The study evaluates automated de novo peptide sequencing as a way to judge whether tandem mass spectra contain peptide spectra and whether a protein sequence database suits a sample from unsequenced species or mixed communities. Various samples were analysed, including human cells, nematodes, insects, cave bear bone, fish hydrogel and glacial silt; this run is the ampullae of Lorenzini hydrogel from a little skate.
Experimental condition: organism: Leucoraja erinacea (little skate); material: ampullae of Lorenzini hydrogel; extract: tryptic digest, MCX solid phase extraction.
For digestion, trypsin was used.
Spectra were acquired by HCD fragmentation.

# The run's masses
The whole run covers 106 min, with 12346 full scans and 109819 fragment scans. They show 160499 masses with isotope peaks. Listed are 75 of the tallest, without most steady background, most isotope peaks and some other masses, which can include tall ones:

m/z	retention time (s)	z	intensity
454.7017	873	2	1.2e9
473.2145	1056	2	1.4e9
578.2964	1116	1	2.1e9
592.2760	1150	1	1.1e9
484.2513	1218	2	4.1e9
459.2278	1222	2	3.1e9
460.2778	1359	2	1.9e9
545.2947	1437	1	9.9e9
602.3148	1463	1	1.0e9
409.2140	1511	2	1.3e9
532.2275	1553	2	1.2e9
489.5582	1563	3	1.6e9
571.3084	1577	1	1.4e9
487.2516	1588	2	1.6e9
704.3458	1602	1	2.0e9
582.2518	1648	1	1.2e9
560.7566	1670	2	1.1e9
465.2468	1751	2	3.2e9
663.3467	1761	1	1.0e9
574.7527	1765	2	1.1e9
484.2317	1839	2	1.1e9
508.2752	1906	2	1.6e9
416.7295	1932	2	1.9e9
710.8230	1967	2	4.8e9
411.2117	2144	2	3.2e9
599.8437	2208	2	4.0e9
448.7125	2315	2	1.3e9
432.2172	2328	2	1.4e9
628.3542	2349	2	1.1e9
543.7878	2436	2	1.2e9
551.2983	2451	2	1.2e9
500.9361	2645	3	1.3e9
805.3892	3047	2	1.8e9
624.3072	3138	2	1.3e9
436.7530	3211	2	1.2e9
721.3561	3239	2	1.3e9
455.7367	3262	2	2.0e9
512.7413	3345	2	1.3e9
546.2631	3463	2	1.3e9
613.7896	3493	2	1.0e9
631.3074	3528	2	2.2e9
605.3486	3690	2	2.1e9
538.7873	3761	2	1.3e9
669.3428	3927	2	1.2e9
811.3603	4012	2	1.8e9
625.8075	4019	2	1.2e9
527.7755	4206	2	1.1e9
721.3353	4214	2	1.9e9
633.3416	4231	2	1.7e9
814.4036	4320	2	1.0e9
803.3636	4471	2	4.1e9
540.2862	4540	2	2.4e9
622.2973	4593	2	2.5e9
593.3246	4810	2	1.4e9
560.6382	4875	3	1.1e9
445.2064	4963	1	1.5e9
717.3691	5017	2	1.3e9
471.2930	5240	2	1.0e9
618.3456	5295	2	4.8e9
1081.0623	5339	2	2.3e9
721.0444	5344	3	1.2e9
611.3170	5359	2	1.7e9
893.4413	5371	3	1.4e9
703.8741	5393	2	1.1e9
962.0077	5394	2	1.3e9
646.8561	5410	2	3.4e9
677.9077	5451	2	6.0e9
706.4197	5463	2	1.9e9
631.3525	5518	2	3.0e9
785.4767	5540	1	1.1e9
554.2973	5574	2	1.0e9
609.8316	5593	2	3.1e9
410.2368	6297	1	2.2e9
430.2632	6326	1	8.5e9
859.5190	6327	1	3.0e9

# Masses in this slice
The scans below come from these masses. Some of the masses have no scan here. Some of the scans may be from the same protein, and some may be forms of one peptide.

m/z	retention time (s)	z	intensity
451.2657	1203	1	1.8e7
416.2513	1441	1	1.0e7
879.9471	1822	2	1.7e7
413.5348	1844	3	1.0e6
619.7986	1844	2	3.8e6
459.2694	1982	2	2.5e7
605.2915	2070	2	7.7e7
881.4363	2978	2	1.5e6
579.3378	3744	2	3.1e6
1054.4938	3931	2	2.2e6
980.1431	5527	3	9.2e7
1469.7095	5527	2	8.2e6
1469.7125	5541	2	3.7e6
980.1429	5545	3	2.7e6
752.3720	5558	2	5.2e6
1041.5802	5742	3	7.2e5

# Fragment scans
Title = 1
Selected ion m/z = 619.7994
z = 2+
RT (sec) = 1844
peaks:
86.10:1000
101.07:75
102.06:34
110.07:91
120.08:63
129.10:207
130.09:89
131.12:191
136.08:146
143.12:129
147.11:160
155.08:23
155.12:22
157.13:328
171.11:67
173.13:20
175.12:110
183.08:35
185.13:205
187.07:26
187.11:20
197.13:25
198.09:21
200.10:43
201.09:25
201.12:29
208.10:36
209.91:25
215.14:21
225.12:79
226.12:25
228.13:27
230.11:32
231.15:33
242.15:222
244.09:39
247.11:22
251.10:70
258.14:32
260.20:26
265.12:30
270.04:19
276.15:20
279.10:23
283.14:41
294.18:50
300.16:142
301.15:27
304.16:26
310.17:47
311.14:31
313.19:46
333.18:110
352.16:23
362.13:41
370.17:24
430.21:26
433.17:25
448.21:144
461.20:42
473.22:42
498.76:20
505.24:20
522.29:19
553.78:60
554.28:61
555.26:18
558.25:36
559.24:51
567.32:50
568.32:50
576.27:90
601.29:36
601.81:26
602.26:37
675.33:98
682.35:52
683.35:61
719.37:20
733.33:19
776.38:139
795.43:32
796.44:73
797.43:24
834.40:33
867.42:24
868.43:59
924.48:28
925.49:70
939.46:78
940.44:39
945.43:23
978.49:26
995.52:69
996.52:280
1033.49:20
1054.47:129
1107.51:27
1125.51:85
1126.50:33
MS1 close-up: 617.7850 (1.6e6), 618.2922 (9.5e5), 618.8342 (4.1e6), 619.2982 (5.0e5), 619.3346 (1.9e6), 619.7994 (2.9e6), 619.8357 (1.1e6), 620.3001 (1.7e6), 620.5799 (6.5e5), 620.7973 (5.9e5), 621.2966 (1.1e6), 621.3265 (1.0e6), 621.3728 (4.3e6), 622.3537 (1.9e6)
Best match: IADYTVQDGEK [confident, 99%]
From: Transcobalamin 1 (TCN1, A0A0B4UD87, Leucoraja erinaceus)
Assigned peaks: immonium L/I at 86.10; a2 at 157.13; y1-H2O at 129.10; b2 at 185.13; y1 at 147.11; immonium Y at 136.08; y4 at 448.21; b3 at 300.16; y7 at 776.38; y9 at 1054.47; y3 at 333.18; y6 at 675.33; y5 at 576.27; y1-NH3 at 130.09; y10 at 1125.51; y8 at 939.46; immonium Q at 101.07; internal DY-CO at 251.10; y5-NH3 at 559.24; internal QD at 244.09; y5-H2O at 558.25; immonium E at 102.06; y2-H2O at 258.14; internal YT at 265.12; internal TV at 201.12; internal VQ at 228.13; y10-H2O at 1107.51; internal AD at 187.07; b9-H2O at 945.43; internal DY at 279.10; internal YT-H2O at 247.11; y2 at 276.15; internal TV-CO at 173.13

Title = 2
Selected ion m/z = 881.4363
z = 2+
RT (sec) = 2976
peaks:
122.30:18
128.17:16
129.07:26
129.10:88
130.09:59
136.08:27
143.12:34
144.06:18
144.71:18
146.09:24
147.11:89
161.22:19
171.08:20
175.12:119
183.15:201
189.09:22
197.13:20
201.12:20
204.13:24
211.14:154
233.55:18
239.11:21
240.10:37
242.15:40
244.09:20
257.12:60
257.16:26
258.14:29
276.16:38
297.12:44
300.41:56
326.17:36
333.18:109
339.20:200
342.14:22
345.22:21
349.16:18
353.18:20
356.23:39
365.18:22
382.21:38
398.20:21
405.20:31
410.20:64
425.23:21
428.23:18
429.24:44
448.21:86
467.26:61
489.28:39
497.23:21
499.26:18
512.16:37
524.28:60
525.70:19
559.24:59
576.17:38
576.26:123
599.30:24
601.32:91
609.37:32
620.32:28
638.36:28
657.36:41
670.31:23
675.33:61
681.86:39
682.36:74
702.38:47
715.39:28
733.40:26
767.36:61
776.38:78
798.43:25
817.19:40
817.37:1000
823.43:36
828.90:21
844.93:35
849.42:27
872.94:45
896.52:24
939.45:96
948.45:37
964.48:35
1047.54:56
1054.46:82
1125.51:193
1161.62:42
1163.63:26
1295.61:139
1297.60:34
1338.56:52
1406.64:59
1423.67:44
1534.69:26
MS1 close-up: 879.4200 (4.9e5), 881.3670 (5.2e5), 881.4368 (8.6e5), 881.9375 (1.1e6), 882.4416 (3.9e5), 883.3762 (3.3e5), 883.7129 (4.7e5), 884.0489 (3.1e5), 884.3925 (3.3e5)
Compared with scan 1, this peptide measures about 523.27 Da heavier. The peaks in common include scan 1's y3, y4, y5, y6, y7, y8, y9 and y10. Shifted by that mass: scan 1's b3 to 823.43 (b8 here).
Best match: PLQQGIADYTVQDGEK [confident, 99%]
From: Transcobalamin 1 (TCN1, A0A0B4UD87, Leucoraja erinaceus)
Assigned peaks: a2 at 183.15; b3 at 339.20; y10 at 1125.51; b2 at 211.14; y12 at 1295.61; y5 at 576.26; y3 at 333.18; y8 at 939.45; y1 at 147.11; y1-H2O at 129.10; y4 at 448.21; y9 at 1054.46; y7 at 776.38; y6 at 675.33; y14-H2O++ at 767.36; b4 at 467.26; b5 at 524.28; y1-NH3 at 130.09; y5-NH3 at 559.24; y13-NH3 at 1406.64; y13 at 1423.67; internal GIA at 242.15; y2 at 276.16; b8 at 823.43; y2-H2O at 258.14; immonium Y at 136.08; y14-NH3 at 1534.69

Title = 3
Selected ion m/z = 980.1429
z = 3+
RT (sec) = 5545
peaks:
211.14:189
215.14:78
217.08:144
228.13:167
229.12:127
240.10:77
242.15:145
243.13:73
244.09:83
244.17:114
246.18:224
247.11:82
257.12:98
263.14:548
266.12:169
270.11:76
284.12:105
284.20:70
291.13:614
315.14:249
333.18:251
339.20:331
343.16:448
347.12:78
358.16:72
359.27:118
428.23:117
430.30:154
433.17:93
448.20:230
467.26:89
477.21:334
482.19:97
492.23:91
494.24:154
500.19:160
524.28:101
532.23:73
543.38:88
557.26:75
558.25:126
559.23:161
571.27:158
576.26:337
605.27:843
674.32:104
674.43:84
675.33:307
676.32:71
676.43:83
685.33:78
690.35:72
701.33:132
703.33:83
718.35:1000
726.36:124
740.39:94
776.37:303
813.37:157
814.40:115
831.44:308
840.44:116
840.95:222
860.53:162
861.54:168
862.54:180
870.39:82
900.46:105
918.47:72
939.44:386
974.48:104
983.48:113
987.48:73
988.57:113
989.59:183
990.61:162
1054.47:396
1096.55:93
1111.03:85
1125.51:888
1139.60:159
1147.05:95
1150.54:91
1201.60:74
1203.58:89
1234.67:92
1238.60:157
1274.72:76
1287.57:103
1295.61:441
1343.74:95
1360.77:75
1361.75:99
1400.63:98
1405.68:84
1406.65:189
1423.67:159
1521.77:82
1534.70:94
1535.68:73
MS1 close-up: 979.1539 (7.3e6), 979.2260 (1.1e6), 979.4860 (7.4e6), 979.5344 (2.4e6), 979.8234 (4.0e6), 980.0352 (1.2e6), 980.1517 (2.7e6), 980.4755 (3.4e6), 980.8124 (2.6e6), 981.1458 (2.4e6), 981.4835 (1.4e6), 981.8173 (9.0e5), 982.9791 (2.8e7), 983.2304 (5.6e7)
Against scan 2, this peptide measures about 1176.55 Da heavier. The peaks in common include that scan's y5, y6, y7, y8, y9, y10, y12 and y13.
Best match: [Delta:H(2)C(2)]-TYWQLLSGSDPLQQGIADYTVQDGEK [fairly confident, 85%]
From: Transcobalamin 1 (TCN1, A0A0B4UD87, Leucoraja erinaceus)
Assigned peaks: b5 at 718.35; y10 at 1125.51; b4 at 605.27; b2 at 291.13; a2 at 263.14; internal VQD at 343.16; y12 at 1295.61; y9 at 1054.47; y8 at 939.44; y5 at 576.26; b3 at 477.21; internal PLQ at 339.20; b6 at 831.44; y6 at 675.33; y7 at 776.37; y3 at 333.18; y4 at 448.20; y13-NH3 at 1406.65; internal PL at 211.14; internal VQ at 228.13; y5-NH3 at 559.23; y13 at 1423.67; internal QL at 242.15; b5-NH3 at 701.33; y5-H2O at 558.25; b7-H2O at 900.46; internal PLQQG at 524.28; internal QQ at 257.12; y14-NH3 at 1534.70; internal PLQQ at 467.26; y21++ at 1111.03; internal QD at 244.09; y13-H2O++ at 703.33; internal SGSD at 347.12; b7 at 918.47

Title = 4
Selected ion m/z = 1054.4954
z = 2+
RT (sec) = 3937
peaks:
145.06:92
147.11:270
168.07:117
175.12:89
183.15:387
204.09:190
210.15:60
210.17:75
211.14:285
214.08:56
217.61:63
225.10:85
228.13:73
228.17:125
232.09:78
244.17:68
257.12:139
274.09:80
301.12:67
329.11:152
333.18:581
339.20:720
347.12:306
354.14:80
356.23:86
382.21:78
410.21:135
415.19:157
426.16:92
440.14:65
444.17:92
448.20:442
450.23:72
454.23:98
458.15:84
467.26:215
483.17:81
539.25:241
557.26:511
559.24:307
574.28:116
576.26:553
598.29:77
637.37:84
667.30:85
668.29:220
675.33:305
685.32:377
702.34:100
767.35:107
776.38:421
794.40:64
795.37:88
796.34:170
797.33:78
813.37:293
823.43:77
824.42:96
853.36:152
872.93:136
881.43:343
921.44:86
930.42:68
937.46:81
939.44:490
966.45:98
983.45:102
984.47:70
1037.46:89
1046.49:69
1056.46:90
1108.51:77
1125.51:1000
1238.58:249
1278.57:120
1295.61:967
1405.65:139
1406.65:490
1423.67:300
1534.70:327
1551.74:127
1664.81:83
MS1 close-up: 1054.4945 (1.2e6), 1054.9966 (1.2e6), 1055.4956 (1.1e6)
Compared with scan 2, the neutral mass is about 346.12 Da heavier. The peaks in common include scan 2's y4, y5, y6, y7, y8, y10, y12 and y13. Moved by the same mass: that scan's b2 to 557.26 (b6 here), b3 to 685.32 (b7 here), b4 to 813.37 (b8 here).
Best match: SGSDPLQQGIADYTVQDGEK [confident, 99%]
From: Transcobalamin 1 (TCN1, A0A0B4UD87, Leucoraja erinaceus)
Assigned peaks: y10 at 1125.51; y12 at 1295.61; internal PLQ at 339.20; y3 at 333.18; y5 at 576.26; b6 at 557.26; y8 at 939.44; y13-NH3 at 1406.65; y4 at 448.20; y7 at 776.38; internal PL-CO at 183.15; b7 at 685.32; y16++ at 881.43; y14-NH3 at 1534.70; y5-NH3 at 559.24; b4 at 347.12; y6 at 675.33; y13 at 1423.67; b8 at 813.37; internal PL at 211.14; y1 at 147.11; y11 at 1238.58; b6-H2O at 539.25; b7-NH3 at 668.29; internal PLQQ at 467.26; b8-NH3 at 796.34; b9-NH3 at 853.36; b4-H2O at 329.11; internal QQ at 257.12; y13-H2O at 1405.65; y16-NH3++ at 872.93; y14 at 1551.74; y12-NH3 at 1278.57; y14-H2O++ at 767.35; b10-NH3 at 966.45; internal DPLQ at 454.23; b5-H2O at 426.16; b5 at 444.17; b2 at 145.06; y9-NH3 at 1037.46; b8-H2O at 795.37; y8-H2O at 921.44; b7-H2O at 667.30; internal PLQQGI at 637.37; y15 at 1664.81; b3 at 232.09; internal VQ at 228.13; internal QDG at 301.12; b3-H2O at 214.08

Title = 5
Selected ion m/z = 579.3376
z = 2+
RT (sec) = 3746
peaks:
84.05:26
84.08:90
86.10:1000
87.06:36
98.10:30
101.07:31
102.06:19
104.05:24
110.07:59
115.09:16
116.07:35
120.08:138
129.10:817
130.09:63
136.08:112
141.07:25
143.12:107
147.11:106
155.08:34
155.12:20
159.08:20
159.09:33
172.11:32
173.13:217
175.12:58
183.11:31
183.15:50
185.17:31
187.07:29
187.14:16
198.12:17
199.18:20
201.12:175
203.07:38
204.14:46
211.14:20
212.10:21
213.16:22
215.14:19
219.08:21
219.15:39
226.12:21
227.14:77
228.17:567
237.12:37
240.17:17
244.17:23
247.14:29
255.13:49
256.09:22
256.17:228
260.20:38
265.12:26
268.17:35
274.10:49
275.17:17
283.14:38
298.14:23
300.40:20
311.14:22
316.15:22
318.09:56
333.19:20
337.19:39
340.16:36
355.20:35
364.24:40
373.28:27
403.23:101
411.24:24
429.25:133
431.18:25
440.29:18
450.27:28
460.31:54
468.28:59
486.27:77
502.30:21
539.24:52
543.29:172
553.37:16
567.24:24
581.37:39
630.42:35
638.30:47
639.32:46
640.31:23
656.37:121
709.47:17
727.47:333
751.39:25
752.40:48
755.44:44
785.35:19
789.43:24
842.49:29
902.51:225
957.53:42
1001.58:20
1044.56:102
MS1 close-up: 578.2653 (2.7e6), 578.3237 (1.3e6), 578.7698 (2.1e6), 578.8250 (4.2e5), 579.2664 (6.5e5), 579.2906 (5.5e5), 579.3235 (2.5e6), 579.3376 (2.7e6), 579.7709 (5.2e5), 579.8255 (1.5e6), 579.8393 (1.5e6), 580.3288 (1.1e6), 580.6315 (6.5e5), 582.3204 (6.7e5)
Best match: [Carbamidomethyl]-VVFVLGGPGAGK [fairly confident, 85%]
From: UMP-CMP kinase (CMPK1, P30085, Homo sapiens)
Assigned peaks: immonium L/I at 86.10; a1 at 129.10; a2 at 228.17; b2 at 256.17; y10 at 902.51; y7 at 543.29; immonium F at 120.08; y5 at 429.25; y8 at 656.37; y1 at 147.11; b3 at 403.23; immonium K-NH3 at 84.08; y6 at 486.27; y1-NH3 at 130.09; y2 at 204.14; y9 at 755.44; internal VF-CO at 219.15; internal GPGA at 283.14; internal GP at 155.08; internal VL-CO at 185.17; internal VF at 247.14; internal VL at 213.16; internal PGA at 226.12; b4 at 502.30; internal GGP at 212.10; y11 at 1001.58; y3 at 275.17

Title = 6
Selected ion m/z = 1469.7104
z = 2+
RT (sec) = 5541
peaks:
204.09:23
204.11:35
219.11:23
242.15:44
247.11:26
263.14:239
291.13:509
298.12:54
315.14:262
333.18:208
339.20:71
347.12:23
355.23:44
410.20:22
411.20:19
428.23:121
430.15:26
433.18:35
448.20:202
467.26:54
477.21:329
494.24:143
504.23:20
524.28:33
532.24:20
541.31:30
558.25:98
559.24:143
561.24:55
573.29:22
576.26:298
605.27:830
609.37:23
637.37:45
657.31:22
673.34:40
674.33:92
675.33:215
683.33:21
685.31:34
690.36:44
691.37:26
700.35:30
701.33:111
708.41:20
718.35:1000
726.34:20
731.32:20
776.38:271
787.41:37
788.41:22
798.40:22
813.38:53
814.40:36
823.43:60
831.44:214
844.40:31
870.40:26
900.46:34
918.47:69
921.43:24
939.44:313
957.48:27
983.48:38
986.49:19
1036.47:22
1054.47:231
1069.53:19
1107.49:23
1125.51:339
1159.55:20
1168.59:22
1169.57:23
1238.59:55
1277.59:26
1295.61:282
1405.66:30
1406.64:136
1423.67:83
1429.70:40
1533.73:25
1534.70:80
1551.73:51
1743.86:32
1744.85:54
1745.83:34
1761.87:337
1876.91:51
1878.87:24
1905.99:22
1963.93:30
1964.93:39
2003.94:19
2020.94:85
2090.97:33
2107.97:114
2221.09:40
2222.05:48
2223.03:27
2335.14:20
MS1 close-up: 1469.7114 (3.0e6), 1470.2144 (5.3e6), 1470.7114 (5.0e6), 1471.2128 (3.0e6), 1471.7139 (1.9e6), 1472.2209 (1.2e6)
The same neutral mass as scan 3, at another charge and at about the same time. Recurring here: that scan's y5, y6, y7, y8, y9, y10, y12 and y13.
Best match: [Delta:H(2)C(2)]-TYWQLLSGSDPLQQGIADYTVQDGEK [fairly confident, 85%]
From: Transcobalamin 1 (TCN1, A0A0B4UD87, Leucoraja erinaceus)
Assigned peaks: b5 at 718.35; b4 at 605.27; b2 at 291.13; y10 at 1125.51; y16 at 1761.87; b3 at 477.21; y8 at 939.44; y5 at 576.26; y12 at 1295.61; y7 at 776.38; internal WQ at 315.14; a2 at 263.14; y9 at 1054.47; y6 at 675.33; b6 at 831.44; y3 at 333.18; y4 at 448.20; y5-NH3 at 559.24; y13-NH3 at 1406.64; internal WQL at 428.23; y20 at 2107.97; b5-NH3 at 701.33; y5-H2O at 558.25; y19 at 2020.94; y13 at 1423.67; y14-NH3 at 1534.70; internal PLQ at 339.20; b7 at 918.47; y11 at 1238.59; y16-NH3 at 1744.85; internal PLQQ at 467.26; y17 at 1876.91; y14 at 1551.73; internal PLQQGI at 637.37; a5 at 690.36; internal QL at 242.15; internal QLL at 355.23; y18 isotope at 1964.93; b7-H2O at 900.46; internal PLQQG at 524.28; y16-H2O at 1743.86; internal WQLL at 541.31; b5-H2O at 700.35; y13-H2O at 1405.66; y18 at 1963.93; b8-H2O at 957.48; y12-H2O at 1277.59; y8-H2O at 921.43; internal SGSD at 347.12; y10-H2O at 1107.49; y9-H2O at 1036.47; b10-H2O at 1159.55

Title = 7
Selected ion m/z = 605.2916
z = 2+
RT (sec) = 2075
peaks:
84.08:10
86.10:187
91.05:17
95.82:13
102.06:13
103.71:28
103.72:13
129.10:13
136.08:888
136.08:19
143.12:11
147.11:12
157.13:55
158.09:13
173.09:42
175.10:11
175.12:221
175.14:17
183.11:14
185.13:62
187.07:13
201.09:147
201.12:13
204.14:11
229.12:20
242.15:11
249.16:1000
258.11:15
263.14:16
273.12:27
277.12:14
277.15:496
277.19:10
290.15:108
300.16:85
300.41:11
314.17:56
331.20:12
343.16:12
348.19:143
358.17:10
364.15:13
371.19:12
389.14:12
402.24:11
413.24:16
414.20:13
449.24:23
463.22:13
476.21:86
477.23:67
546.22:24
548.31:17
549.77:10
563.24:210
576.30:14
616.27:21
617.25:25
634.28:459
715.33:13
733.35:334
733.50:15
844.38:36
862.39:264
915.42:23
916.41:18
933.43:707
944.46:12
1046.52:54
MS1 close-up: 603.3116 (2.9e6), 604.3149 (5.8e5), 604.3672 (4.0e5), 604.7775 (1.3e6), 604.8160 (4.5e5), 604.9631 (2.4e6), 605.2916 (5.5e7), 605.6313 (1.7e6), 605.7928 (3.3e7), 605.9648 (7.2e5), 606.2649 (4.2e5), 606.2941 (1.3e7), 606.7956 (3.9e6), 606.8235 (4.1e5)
Best match: no peptide assigned

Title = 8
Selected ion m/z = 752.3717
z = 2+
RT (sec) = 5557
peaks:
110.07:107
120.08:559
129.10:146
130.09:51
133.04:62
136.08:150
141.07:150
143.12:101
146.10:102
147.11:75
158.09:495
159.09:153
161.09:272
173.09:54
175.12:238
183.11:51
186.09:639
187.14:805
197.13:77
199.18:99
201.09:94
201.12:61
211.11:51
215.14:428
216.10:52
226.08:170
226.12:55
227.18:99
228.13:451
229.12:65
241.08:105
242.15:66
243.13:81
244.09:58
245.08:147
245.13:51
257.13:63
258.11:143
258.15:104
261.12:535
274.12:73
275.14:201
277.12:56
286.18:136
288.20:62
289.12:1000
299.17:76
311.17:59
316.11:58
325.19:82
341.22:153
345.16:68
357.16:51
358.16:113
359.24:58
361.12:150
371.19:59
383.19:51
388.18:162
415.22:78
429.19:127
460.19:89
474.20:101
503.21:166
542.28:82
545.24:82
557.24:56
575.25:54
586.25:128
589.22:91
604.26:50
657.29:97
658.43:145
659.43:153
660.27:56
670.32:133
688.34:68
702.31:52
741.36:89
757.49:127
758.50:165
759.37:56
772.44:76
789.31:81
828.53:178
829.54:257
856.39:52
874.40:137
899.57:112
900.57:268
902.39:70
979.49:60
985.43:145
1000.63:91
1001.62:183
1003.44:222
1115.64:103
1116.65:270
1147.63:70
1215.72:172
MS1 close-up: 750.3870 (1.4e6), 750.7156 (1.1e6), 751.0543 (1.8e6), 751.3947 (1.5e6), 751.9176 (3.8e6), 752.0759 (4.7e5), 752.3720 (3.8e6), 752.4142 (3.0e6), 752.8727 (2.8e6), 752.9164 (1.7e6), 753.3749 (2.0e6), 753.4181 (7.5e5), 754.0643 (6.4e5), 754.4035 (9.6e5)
Best match: TIAEC[Carbamidomethyl]LADELINAA [confident, 99%]
From: Small ribosomal subunit protein uS7 (RPS5, P46782, Homo sapiens) (or a close relative)
Assigned peaks: a2 at 187.14; b2 at 215.14; y2 at 161.09; b9 at 1003.44; y3 at 275.14; internal LIN at 341.22; internal AEC[Carbamidomethyl] at 361.12; b9-H2O at 985.43; y3-NH3 at 258.11; b8 at 874.40; b3 at 286.18; b6-H2O at 670.32; internal DEL at 358.16; internal IAEC[Carbamidomethyl] at 474.20; b7-H2O at 741.36; internal C[Carbamidomethyl]LAD at 460.19; b4 at 415.22; b2-H2O at 197.13; internal INA at 299.17; b6 at 688.34; internal C[Carbamidomethyl]LA at 345.16; y3-H2O at 257.13; immonium C(cam) at 133.04; y4-NH3 at 371.19; internal ADE at 316.11; b5-H2O at 557.24; b7 at 759.37; b5 at 575.25; b8-H2O at 856.39

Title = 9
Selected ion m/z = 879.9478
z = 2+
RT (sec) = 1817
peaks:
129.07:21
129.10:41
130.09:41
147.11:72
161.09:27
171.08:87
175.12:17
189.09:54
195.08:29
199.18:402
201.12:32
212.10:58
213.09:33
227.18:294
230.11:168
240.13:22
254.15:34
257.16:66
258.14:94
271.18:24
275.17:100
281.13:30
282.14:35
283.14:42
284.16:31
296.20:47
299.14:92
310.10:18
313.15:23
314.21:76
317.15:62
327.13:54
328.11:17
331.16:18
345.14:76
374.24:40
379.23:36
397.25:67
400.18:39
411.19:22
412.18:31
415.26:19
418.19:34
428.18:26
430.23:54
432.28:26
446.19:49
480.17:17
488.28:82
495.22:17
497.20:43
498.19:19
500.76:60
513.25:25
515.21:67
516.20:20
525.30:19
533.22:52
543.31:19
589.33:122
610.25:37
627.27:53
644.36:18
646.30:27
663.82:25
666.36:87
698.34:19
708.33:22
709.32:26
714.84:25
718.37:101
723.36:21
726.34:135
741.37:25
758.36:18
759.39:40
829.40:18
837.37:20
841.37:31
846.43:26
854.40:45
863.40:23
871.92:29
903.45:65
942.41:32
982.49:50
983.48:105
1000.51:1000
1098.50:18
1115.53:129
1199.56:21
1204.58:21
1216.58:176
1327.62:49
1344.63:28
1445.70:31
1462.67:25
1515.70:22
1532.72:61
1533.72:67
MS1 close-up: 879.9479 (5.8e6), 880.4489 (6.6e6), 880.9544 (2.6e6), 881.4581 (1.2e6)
Best match: LLSTQNQTNPN[Deamidated]KSGQK [tentative, 60%]
From: Gametogenetin-binding protein 2-like (LOC103506887, A0A3Q0IT11, Diaphorina citri), if the peptide is right
Assigned peaks: b9 at 1000.51; a2 at 199.18; b2 at 227.18; y11 at 1216.58; internal TQ at 230.11; b9-NH3 at 983.48; y2 at 275.17; y2-NH3 at 258.14; internal STQ-H2O at 299.14; internal ST-H2O at 171.08; b3 at 314.21; y1 at 147.11; y14 isotope at 1533.72; b4-H2O at 397.25; y2-H2O at 257.16; internal STQ at 317.15; y14 at 1532.72; internal NP at 212.10; internal ST at 189.09; internal LSTQ at 430.23; internal NPN[Deamidated] at 327.13; b9-H2O at 982.49; y12-NH3 at 1327.62; b3-H2O at 296.20; y1-NH3 at 130.09; y1-H2O at 129.10; internal PN[Deamidated] at 213.09; internal LS at 201.12; y13 at 1445.70; y12 at 1344.63; internal ST-CO at 161.09; internal TNPN[Deamidated] at 428.18; y12-H2O++ at 663.82; y13-NH3++ at 714.84; internal TNP at 313.15; y14-NH3 at 1515.70; y13++ at 723.36; y11-NH3 at 1199.56; b4 at 415.26; b5 at 543.31; b5-H2O at 525.30; y14-NH3++ at 758.36; internal N[Deamidated]KS at 331.16

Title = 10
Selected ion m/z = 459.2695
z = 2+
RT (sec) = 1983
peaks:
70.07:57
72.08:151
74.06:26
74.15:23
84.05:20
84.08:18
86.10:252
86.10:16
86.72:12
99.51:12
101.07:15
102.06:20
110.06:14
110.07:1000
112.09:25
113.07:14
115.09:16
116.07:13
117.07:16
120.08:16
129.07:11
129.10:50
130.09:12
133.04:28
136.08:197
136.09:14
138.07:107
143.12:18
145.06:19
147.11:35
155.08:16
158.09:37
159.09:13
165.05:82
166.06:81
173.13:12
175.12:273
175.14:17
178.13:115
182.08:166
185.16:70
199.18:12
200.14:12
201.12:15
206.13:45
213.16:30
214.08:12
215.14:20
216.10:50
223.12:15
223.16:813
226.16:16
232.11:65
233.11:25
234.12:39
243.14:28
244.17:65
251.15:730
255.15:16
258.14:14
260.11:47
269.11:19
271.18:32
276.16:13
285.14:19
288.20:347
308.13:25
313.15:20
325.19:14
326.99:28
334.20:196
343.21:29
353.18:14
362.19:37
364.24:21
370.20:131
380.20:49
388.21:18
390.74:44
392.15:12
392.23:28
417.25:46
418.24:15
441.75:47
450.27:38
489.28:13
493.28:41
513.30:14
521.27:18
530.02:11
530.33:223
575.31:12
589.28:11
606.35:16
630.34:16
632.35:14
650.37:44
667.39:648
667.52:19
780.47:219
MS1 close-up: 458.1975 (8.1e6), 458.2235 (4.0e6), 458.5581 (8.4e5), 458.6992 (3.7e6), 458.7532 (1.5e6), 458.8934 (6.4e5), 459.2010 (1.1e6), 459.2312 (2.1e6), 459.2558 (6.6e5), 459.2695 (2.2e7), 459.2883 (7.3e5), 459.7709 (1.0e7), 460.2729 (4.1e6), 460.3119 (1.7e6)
Best match: HIHLELR [confident, 99%]
From: Gametogenetin-binding protein 2-like (LOC103506887, A0A3Q0IT11, Diaphorina citri)
Assigned peaks: immonium H at 110.07; a2 at 223.16; b2 at 251.15; y5 at 667.39; y2 at 288.20; y1 at 175.12; immonium L/I at 86.10; y4 at 530.33; y6 at 780.47; y5++ at 334.20; b3-H2O at 370.20; internal HLE at 380.20; y3 at 417.25; y6++ at 390.74; internal IHLE at 493.28; p-H2O++ at 450.27; internal HLE-H2O at 362.19; y1-NH3 at 158.09; y2-NH3 at 271.18; internal LE at 243.14; immonium R-NH3 at 112.09; internal IHL at 364.24; immonium E at 102.06; immonium E-H2O at 84.05; internal LE-CO at 215.14; b3 at 388.21; b5 at 630.34; y4-NH3 at 513.30

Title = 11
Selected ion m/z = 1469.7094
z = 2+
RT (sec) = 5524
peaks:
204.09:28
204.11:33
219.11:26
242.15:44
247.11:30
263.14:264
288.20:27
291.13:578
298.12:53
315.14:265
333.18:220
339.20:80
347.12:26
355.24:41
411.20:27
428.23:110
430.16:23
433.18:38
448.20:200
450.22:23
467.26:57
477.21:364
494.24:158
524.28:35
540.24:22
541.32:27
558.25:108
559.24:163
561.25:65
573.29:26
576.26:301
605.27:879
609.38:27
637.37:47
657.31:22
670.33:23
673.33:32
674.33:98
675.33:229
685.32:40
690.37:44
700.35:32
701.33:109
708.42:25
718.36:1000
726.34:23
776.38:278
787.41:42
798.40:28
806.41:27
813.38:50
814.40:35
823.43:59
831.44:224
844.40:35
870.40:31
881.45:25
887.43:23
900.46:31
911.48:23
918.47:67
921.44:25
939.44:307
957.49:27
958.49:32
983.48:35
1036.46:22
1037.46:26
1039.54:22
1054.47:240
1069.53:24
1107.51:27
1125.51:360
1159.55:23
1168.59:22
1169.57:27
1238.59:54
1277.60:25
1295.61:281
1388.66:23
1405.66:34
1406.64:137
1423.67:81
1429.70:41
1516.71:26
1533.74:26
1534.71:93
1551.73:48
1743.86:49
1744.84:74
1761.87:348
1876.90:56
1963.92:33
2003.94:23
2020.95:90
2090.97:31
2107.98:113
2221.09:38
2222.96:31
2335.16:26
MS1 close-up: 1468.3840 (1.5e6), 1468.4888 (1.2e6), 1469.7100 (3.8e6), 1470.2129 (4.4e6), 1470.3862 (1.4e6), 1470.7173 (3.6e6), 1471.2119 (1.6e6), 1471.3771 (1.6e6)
The same precursor as scan 6 and at about the same time. Shared peaks include scan 6's y12, y13, y14, y16, y17, y18, y19 and y20.
Best match: [Delta:H(2)C(2)]-TYWQLLSGSDPLQQGIADYTVQDGEK [fairly confident, 90%]
From: Transcobalamin 1 (TCN1, A0A0B4UD87, Leucoraja erinaceus)
Assigned peaks: b5 at 718.36; b4 at 605.27; b2 at 291.13; b3 at 477.21; y10 at 1125.51; y16 at 1761.87; y8 at 939.44; y5 at 576.26; y12 at 1295.61; y7 at 776.38; internal WQ at 315.14; a2 at 263.14; y9 at 1054.47; y6 at 675.33; b6 at 831.44; y3 at 333.18; y4 at 448.20; y5-NH3 at 559.24; y13-NH3 at 1406.64; y20 at 2107.98; internal WQL at 428.23; b5-NH3 at 701.33; y5-H2O at 558.25; y14-NH3 at 1534.71; y19 at 2020.95; y13 at 1423.67; internal PLQ at 339.20; y16-NH3 at 1744.84; b7 at 918.47; internal PLQQ at 467.26; y17 at 1876.90; y11 at 1238.59; y16-H2O at 1743.86; y14 at 1551.73; internal PLQQGI at 637.37; internal QL at 242.15; a5 at 690.37; internal QLL at 355.24; internal PLQQG at 524.28; y13-H2O at 1405.66; y18 at 1963.92; b8-H2O isotope at 958.49; b5-H2O at 700.35; y20-NH3 at 2090.97; b7-H2O at 900.46; b8-H2O at 957.49; y10-H2O at 1107.51; y9-H2O isotope at 1037.46; internal SGSD at 347.12; y12-H2O at 1277.60; y8-H2O at 921.44; y16++ at 881.45; y19-NH3 at 2003.94; internal QDGE at 430.16; y6-H2O at 657.31; y9-H2O at 1036.46

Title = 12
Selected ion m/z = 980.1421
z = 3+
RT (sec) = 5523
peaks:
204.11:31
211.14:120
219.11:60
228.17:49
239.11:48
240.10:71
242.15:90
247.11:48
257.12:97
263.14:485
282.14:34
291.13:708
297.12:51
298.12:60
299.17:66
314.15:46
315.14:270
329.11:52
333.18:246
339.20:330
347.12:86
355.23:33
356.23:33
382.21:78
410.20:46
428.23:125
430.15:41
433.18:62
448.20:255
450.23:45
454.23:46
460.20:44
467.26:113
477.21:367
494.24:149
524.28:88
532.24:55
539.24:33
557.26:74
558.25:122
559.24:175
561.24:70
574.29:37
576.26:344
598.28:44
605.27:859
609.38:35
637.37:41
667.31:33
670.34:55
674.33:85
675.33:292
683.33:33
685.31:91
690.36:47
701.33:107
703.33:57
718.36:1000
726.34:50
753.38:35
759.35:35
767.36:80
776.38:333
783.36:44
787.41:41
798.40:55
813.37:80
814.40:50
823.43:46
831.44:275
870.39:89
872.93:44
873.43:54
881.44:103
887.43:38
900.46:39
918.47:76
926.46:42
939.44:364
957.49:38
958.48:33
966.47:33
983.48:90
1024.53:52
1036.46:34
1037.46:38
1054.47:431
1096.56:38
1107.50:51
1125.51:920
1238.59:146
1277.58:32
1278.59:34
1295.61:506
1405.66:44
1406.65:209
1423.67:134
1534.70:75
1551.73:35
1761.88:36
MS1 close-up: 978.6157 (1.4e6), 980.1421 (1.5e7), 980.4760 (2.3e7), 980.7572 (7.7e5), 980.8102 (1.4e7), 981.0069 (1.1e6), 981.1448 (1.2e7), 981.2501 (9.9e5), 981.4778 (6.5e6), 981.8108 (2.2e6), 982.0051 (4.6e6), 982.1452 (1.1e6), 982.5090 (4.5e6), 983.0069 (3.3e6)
Same neutral mass as scan 11, in a different charge state and at about the same time. The peaks in common include scan 11's y9, y10, y11, y12, y13, y14, y16 and y16++.
Best match: [Delta:H(2)C(2)]-TYWQLLSGSDPLQQGIADYTVQDGEK [fairly confident, 90%]
From: Transcobalamin 1 (TCN1, A0A0B4UD87, Leucoraja erinaceus)
Assigned peaks: b5 at 718.36; y10 at 1125.51; b4 at 605.27; b2 at 291.13; y12 at 1295.61; a2 at 263.14; y9 at 1054.47; b3 at 477.21; y8 at 939.44; y5 at 576.26; y7 at 776.38; internal PLQ at 339.20; y6 at 675.33; b6 at 831.44; internal WQ at 315.14; y4 at 448.20; y3 at 333.18; y13-NH3 at 1406.65; y5-NH3 at 559.24; y11 at 1238.59; y13 at 1423.67; internal WQL at 428.23; y5-H2O at 558.25; internal PL at 211.14; internal PLQQ at 467.26; b5-NH3 at 701.33; y16++ at 881.44; internal QQ at 257.12; internal QL at 242.15; internal PLQQG at 524.28; internal SGSD at 347.12; y14-H2O++ at 767.36; b7 at 918.47; y14-NH3 at 1534.70; internal QGI at 299.17; y13-H2O++ at 703.33; y16-NH3++ isotope at 873.43; y10-H2O at 1107.50; a5 at 690.36; internal QQG at 314.15; internal DPLQ at 454.23; y13-H2O at 1405.66; y16-NH3++ at 872.93; internal PLQQGI at 637.37; b7-H2O at 900.46; b8-H2O at 957.49; y9-H2O isotope at 1037.46; y16 at 1761.88; y14 at 1551.73; y7-NH3 at 759.35; y12-NH3 at 1278.59; y9-H2O at 1036.46; b8-NH3 at 958.48; internal QLL at 355.23

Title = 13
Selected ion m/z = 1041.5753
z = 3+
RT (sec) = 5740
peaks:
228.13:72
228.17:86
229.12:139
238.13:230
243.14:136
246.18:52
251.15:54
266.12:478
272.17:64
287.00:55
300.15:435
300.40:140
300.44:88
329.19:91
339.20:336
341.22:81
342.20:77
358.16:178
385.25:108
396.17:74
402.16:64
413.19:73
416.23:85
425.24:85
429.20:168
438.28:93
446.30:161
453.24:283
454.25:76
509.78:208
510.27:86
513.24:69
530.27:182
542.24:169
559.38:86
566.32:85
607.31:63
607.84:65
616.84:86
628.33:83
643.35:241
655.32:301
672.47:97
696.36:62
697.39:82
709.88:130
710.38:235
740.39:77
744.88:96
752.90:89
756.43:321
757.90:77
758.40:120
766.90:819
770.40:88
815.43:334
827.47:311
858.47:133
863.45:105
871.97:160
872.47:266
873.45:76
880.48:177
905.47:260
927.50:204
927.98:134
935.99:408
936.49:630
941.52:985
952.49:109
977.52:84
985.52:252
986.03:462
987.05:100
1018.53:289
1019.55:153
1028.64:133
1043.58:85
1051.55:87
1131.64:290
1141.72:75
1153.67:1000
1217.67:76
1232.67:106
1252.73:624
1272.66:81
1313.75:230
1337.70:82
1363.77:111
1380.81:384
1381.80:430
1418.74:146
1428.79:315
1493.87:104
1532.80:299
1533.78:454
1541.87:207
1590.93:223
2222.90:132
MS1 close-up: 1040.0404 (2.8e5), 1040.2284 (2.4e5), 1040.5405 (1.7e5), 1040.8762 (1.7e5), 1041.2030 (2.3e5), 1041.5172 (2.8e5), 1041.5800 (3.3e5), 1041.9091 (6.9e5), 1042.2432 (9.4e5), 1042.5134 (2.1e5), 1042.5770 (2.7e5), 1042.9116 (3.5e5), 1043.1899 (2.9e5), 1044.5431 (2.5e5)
Best match: [Carbamidomethyl]-HAFEIIHLLTGENPLQVLVNAIINSGPR [tentative, 40%]
From: Small ribosomal subunit protein uS7 (RPS5, P46782, Homo sapiens), if the peptide is right
Assigned peaks: y11 at 1153.67; y9 at 941.52; b13++ at 766.90; b16++ isotope at 936.49; y12 at 1252.73; b2 at 266.12; b17++ isotope at 986.03; y13 isotope at 1381.80; b16++ at 935.99; y13 at 1380.81; internal PLQ at 339.20; b14++ at 815.43; y7 at 756.43; y8 at 827.47; b5 at 655.32; b13 at 1532.80; b9 at 1131.64; b8 at 1018.53; b7++ at 453.24; b15++ isotope at 872.47; b7 at 905.47; b17++ at 985.52; y6 at 643.35; a2 at 238.13; y15 at 1590.93; b8++ at 509.78; b16-NH3++ at 927.50; y5 at 530.27; b4 at 542.24; b15++ at 871.97; b12 at 1418.74; internal EI at 243.14; b12++ at 709.88; b13-H2O++ isotope at 758.40; y13-NH3 at 1363.77; internal LLTG at 385.25; b10 at 1232.67; b15-NH3++ at 863.45; y14 at 1493.87; y3 at 329.19; b10++ at 616.84; y4 at 416.23; b9++ at 566.32; internal LQV at 341.22; b13-H2O++ at 757.90; b3 at 413.19; internal QV at 228.13; y5-NH3 at 513.24; b10-H2O++ at 607.84; internal TGEN at 402.16; y2 at 272.17; internal IH at 251.15

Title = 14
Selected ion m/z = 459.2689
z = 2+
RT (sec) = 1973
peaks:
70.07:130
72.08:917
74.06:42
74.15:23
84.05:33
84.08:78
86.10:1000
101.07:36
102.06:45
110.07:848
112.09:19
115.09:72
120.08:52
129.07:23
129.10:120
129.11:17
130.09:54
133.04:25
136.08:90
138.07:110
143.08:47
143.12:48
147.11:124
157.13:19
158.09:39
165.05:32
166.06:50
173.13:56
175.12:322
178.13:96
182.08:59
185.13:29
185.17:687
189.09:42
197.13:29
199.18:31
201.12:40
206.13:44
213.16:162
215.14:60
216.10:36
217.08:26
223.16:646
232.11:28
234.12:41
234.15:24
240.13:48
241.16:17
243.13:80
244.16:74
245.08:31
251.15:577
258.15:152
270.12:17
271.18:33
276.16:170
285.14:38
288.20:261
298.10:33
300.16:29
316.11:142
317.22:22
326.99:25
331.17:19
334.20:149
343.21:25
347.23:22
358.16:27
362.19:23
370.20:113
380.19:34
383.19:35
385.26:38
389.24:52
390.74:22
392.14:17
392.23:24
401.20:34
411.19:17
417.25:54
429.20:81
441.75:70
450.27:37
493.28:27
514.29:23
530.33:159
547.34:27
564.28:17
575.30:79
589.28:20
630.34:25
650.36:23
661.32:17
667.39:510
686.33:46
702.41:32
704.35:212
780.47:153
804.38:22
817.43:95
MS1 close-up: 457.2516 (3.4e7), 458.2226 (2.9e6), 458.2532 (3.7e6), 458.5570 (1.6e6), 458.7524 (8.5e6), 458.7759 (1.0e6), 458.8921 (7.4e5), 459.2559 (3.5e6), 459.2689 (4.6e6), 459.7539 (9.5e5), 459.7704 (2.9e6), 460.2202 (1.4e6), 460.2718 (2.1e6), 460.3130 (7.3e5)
Same precursor as scan 10 and at about the same time. Shared peaks include that scan's y1, y2, y3, y4, y5, y5++, y6 and y6++.
Best match: HIHLELR [confident, 99%]
From: Gametogenetin-binding protein 2-like (LOC103506887, A0A3Q0IT11, Diaphorina citri)
Assigned peaks: immonium L/I at 86.10; immonium H at 110.07; a2 at 223.16; b2 at 251.15; y5 at 667.39; y1 at 175.12; y2 at 288.20; y4 at 530.33; y6 at 780.47; y5++ at 334.20; b3-H2O at 370.20; internal LE at 243.13; internal LE-CO at 215.14; y3 at 417.25; immonium E at 102.06; y1-NH3 at 158.09; p-H2O++ at 450.27; internal HLE at 380.19; y2-NH3 at 271.18; immonium E-H2O at 84.05; internal IHLE at 493.28; b5 at 630.34; y5-NH3 at 650.36; internal HLE-H2O at 362.19; y6++ at 390.74; immonium R-NH3 at 112.09; immonium R at 129.11

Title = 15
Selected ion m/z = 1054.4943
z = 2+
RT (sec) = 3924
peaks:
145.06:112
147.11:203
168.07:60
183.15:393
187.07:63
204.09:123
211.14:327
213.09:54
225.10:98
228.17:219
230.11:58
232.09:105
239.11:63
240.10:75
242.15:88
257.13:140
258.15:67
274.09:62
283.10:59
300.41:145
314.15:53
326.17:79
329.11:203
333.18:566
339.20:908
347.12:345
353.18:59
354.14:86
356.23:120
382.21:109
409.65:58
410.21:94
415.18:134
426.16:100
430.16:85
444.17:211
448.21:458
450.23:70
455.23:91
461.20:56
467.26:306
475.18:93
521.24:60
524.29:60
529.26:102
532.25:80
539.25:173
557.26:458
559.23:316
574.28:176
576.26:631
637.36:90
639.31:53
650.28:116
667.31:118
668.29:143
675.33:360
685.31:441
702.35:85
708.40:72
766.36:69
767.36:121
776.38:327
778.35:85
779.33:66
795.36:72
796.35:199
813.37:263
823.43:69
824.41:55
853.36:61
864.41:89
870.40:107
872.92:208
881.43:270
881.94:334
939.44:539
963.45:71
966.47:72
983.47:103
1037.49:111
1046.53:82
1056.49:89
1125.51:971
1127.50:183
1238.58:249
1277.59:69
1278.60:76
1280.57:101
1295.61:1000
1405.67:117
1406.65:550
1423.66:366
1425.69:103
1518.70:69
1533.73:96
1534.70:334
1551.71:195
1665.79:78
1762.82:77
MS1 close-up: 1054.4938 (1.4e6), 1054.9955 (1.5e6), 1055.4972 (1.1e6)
Same precursor as scan 4 and at about the same time. Shared peaks include that scan's y7, y8, y10, y11, y12, y13, y14 and y16++.
Best match: SGSDPLQQGIADYTVQDGEK [confident, 99%]
From: Transcobalamin 1 (TCN1, A0A0B4UD87, Leucoraja erinaceus)
Assigned peaks: y12 at 1295.61; y10 at 1125.51; internal PLQ at 339.20; y5 at 576.26; y3 at 333.18; y13-NH3 at 1406.65; y8 at 939.44; y4 at 448.21; b6 at 557.26; b7 at 685.31; internal PL-CO at 183.15; y13 at 1423.66; y6 at 675.33; b4 at 347.12; y14-NH3 at 1534.70; y16++ isotope at 881.94; internal PL at 211.14; y7 at 776.38; y5-NH3 at 559.23; internal PLQQ at 467.26; y16++ at 881.43; b8 at 813.37; y11 at 1238.58; b5 at 444.17; y16-NH3++ at 872.92; b4-H2O at 329.11; y1 at 147.11; b8-NH3 at 796.35; y14 at 1551.71; b6-H2O at 539.25; b7-NH3 at 668.29; internal QQ at 257.13; y14-H2O++ at 767.36; b7-H2O at 667.31; y13-H2O at 1405.67; b2 at 145.06; b11-NH3 at 1037.49; b9 at 870.40; b3 at 232.09; b10 at 983.47; a6 at 529.26; b5-H2O at 426.16; y14-H2O at 1533.73; internal PLQQGI at 637.36; internal LQ at 242.15; internal QDGE at 430.16; internal DPL at 326.17; y12-NH3 at 1278.60; b8-H2O at 795.36; y12-H2O at 1277.59; y2-H2O at 258.15; internal AD at 187.07; b9-NH3 at 853.36; y15-NH3++ at 824.41; internal DP at 213.09; internal QQG at 314.15; y12-H2O++ at 639.31

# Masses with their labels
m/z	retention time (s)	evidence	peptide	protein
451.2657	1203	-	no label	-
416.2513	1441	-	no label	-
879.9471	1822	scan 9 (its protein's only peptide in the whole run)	LLSTQNQTNPN[Deamidated]KSGQK (uncertain)	Gametogenetin-binding protein 2-like (A0A3Q0IT11), if the peptide is right (rests on one peptide)
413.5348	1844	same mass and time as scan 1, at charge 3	IADYTVQDGEK	TCN1
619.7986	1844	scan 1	IADYTVQDGEK	TCN1
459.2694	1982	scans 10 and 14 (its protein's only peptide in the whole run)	HIHLELR	Gametogenetin-binding protein 2-like (A0A3Q0IT11) (rests on one peptide)
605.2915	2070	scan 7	no label	-
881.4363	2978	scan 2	PLQQGIADYTVQDGEK	TCN1
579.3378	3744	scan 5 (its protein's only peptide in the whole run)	[Carbamidomethyl]-VVFVLGGPGAGK	CMPK1 (rests on one peptide)
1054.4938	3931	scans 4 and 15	SGSDPLQQGIADYTVQDGEK	TCN1
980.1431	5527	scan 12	[Delta:H(2)C(2)]-TYWQLLSGSDPLQQGIADYTVQDGEK	TCN1
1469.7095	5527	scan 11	[Delta:H(2)C(2)]-TYWQLLSGSDPLQQGIADYTVQDGEK	TCN1
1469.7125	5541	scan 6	[Delta:H(2)C(2)]-TYWQLLSGSDPLQQGIADYTVQDGEK	TCN1
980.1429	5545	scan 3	[Delta:H(2)C(2)]-TYWQLLSGSDPLQQGIADYTVQDGEK	TCN1
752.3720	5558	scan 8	TIAEC[Carbamidomethyl]LADELINAA	RPS5 (or a close relative)
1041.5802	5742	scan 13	[Carbamidomethyl]-HAFEIIHLLTGENPLQVLVNAIINSGPR (only a guess)	RPS5, if the peptide is right

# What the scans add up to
- Scans 1, 2, 3, 4, 6, 11, 12 and 15: 4 peptides of Transcobalamin 1 (TCN1, A0A0B4UD87, Leucoraja erinaceus). These scans cover residues 384-409 of its 417 residues.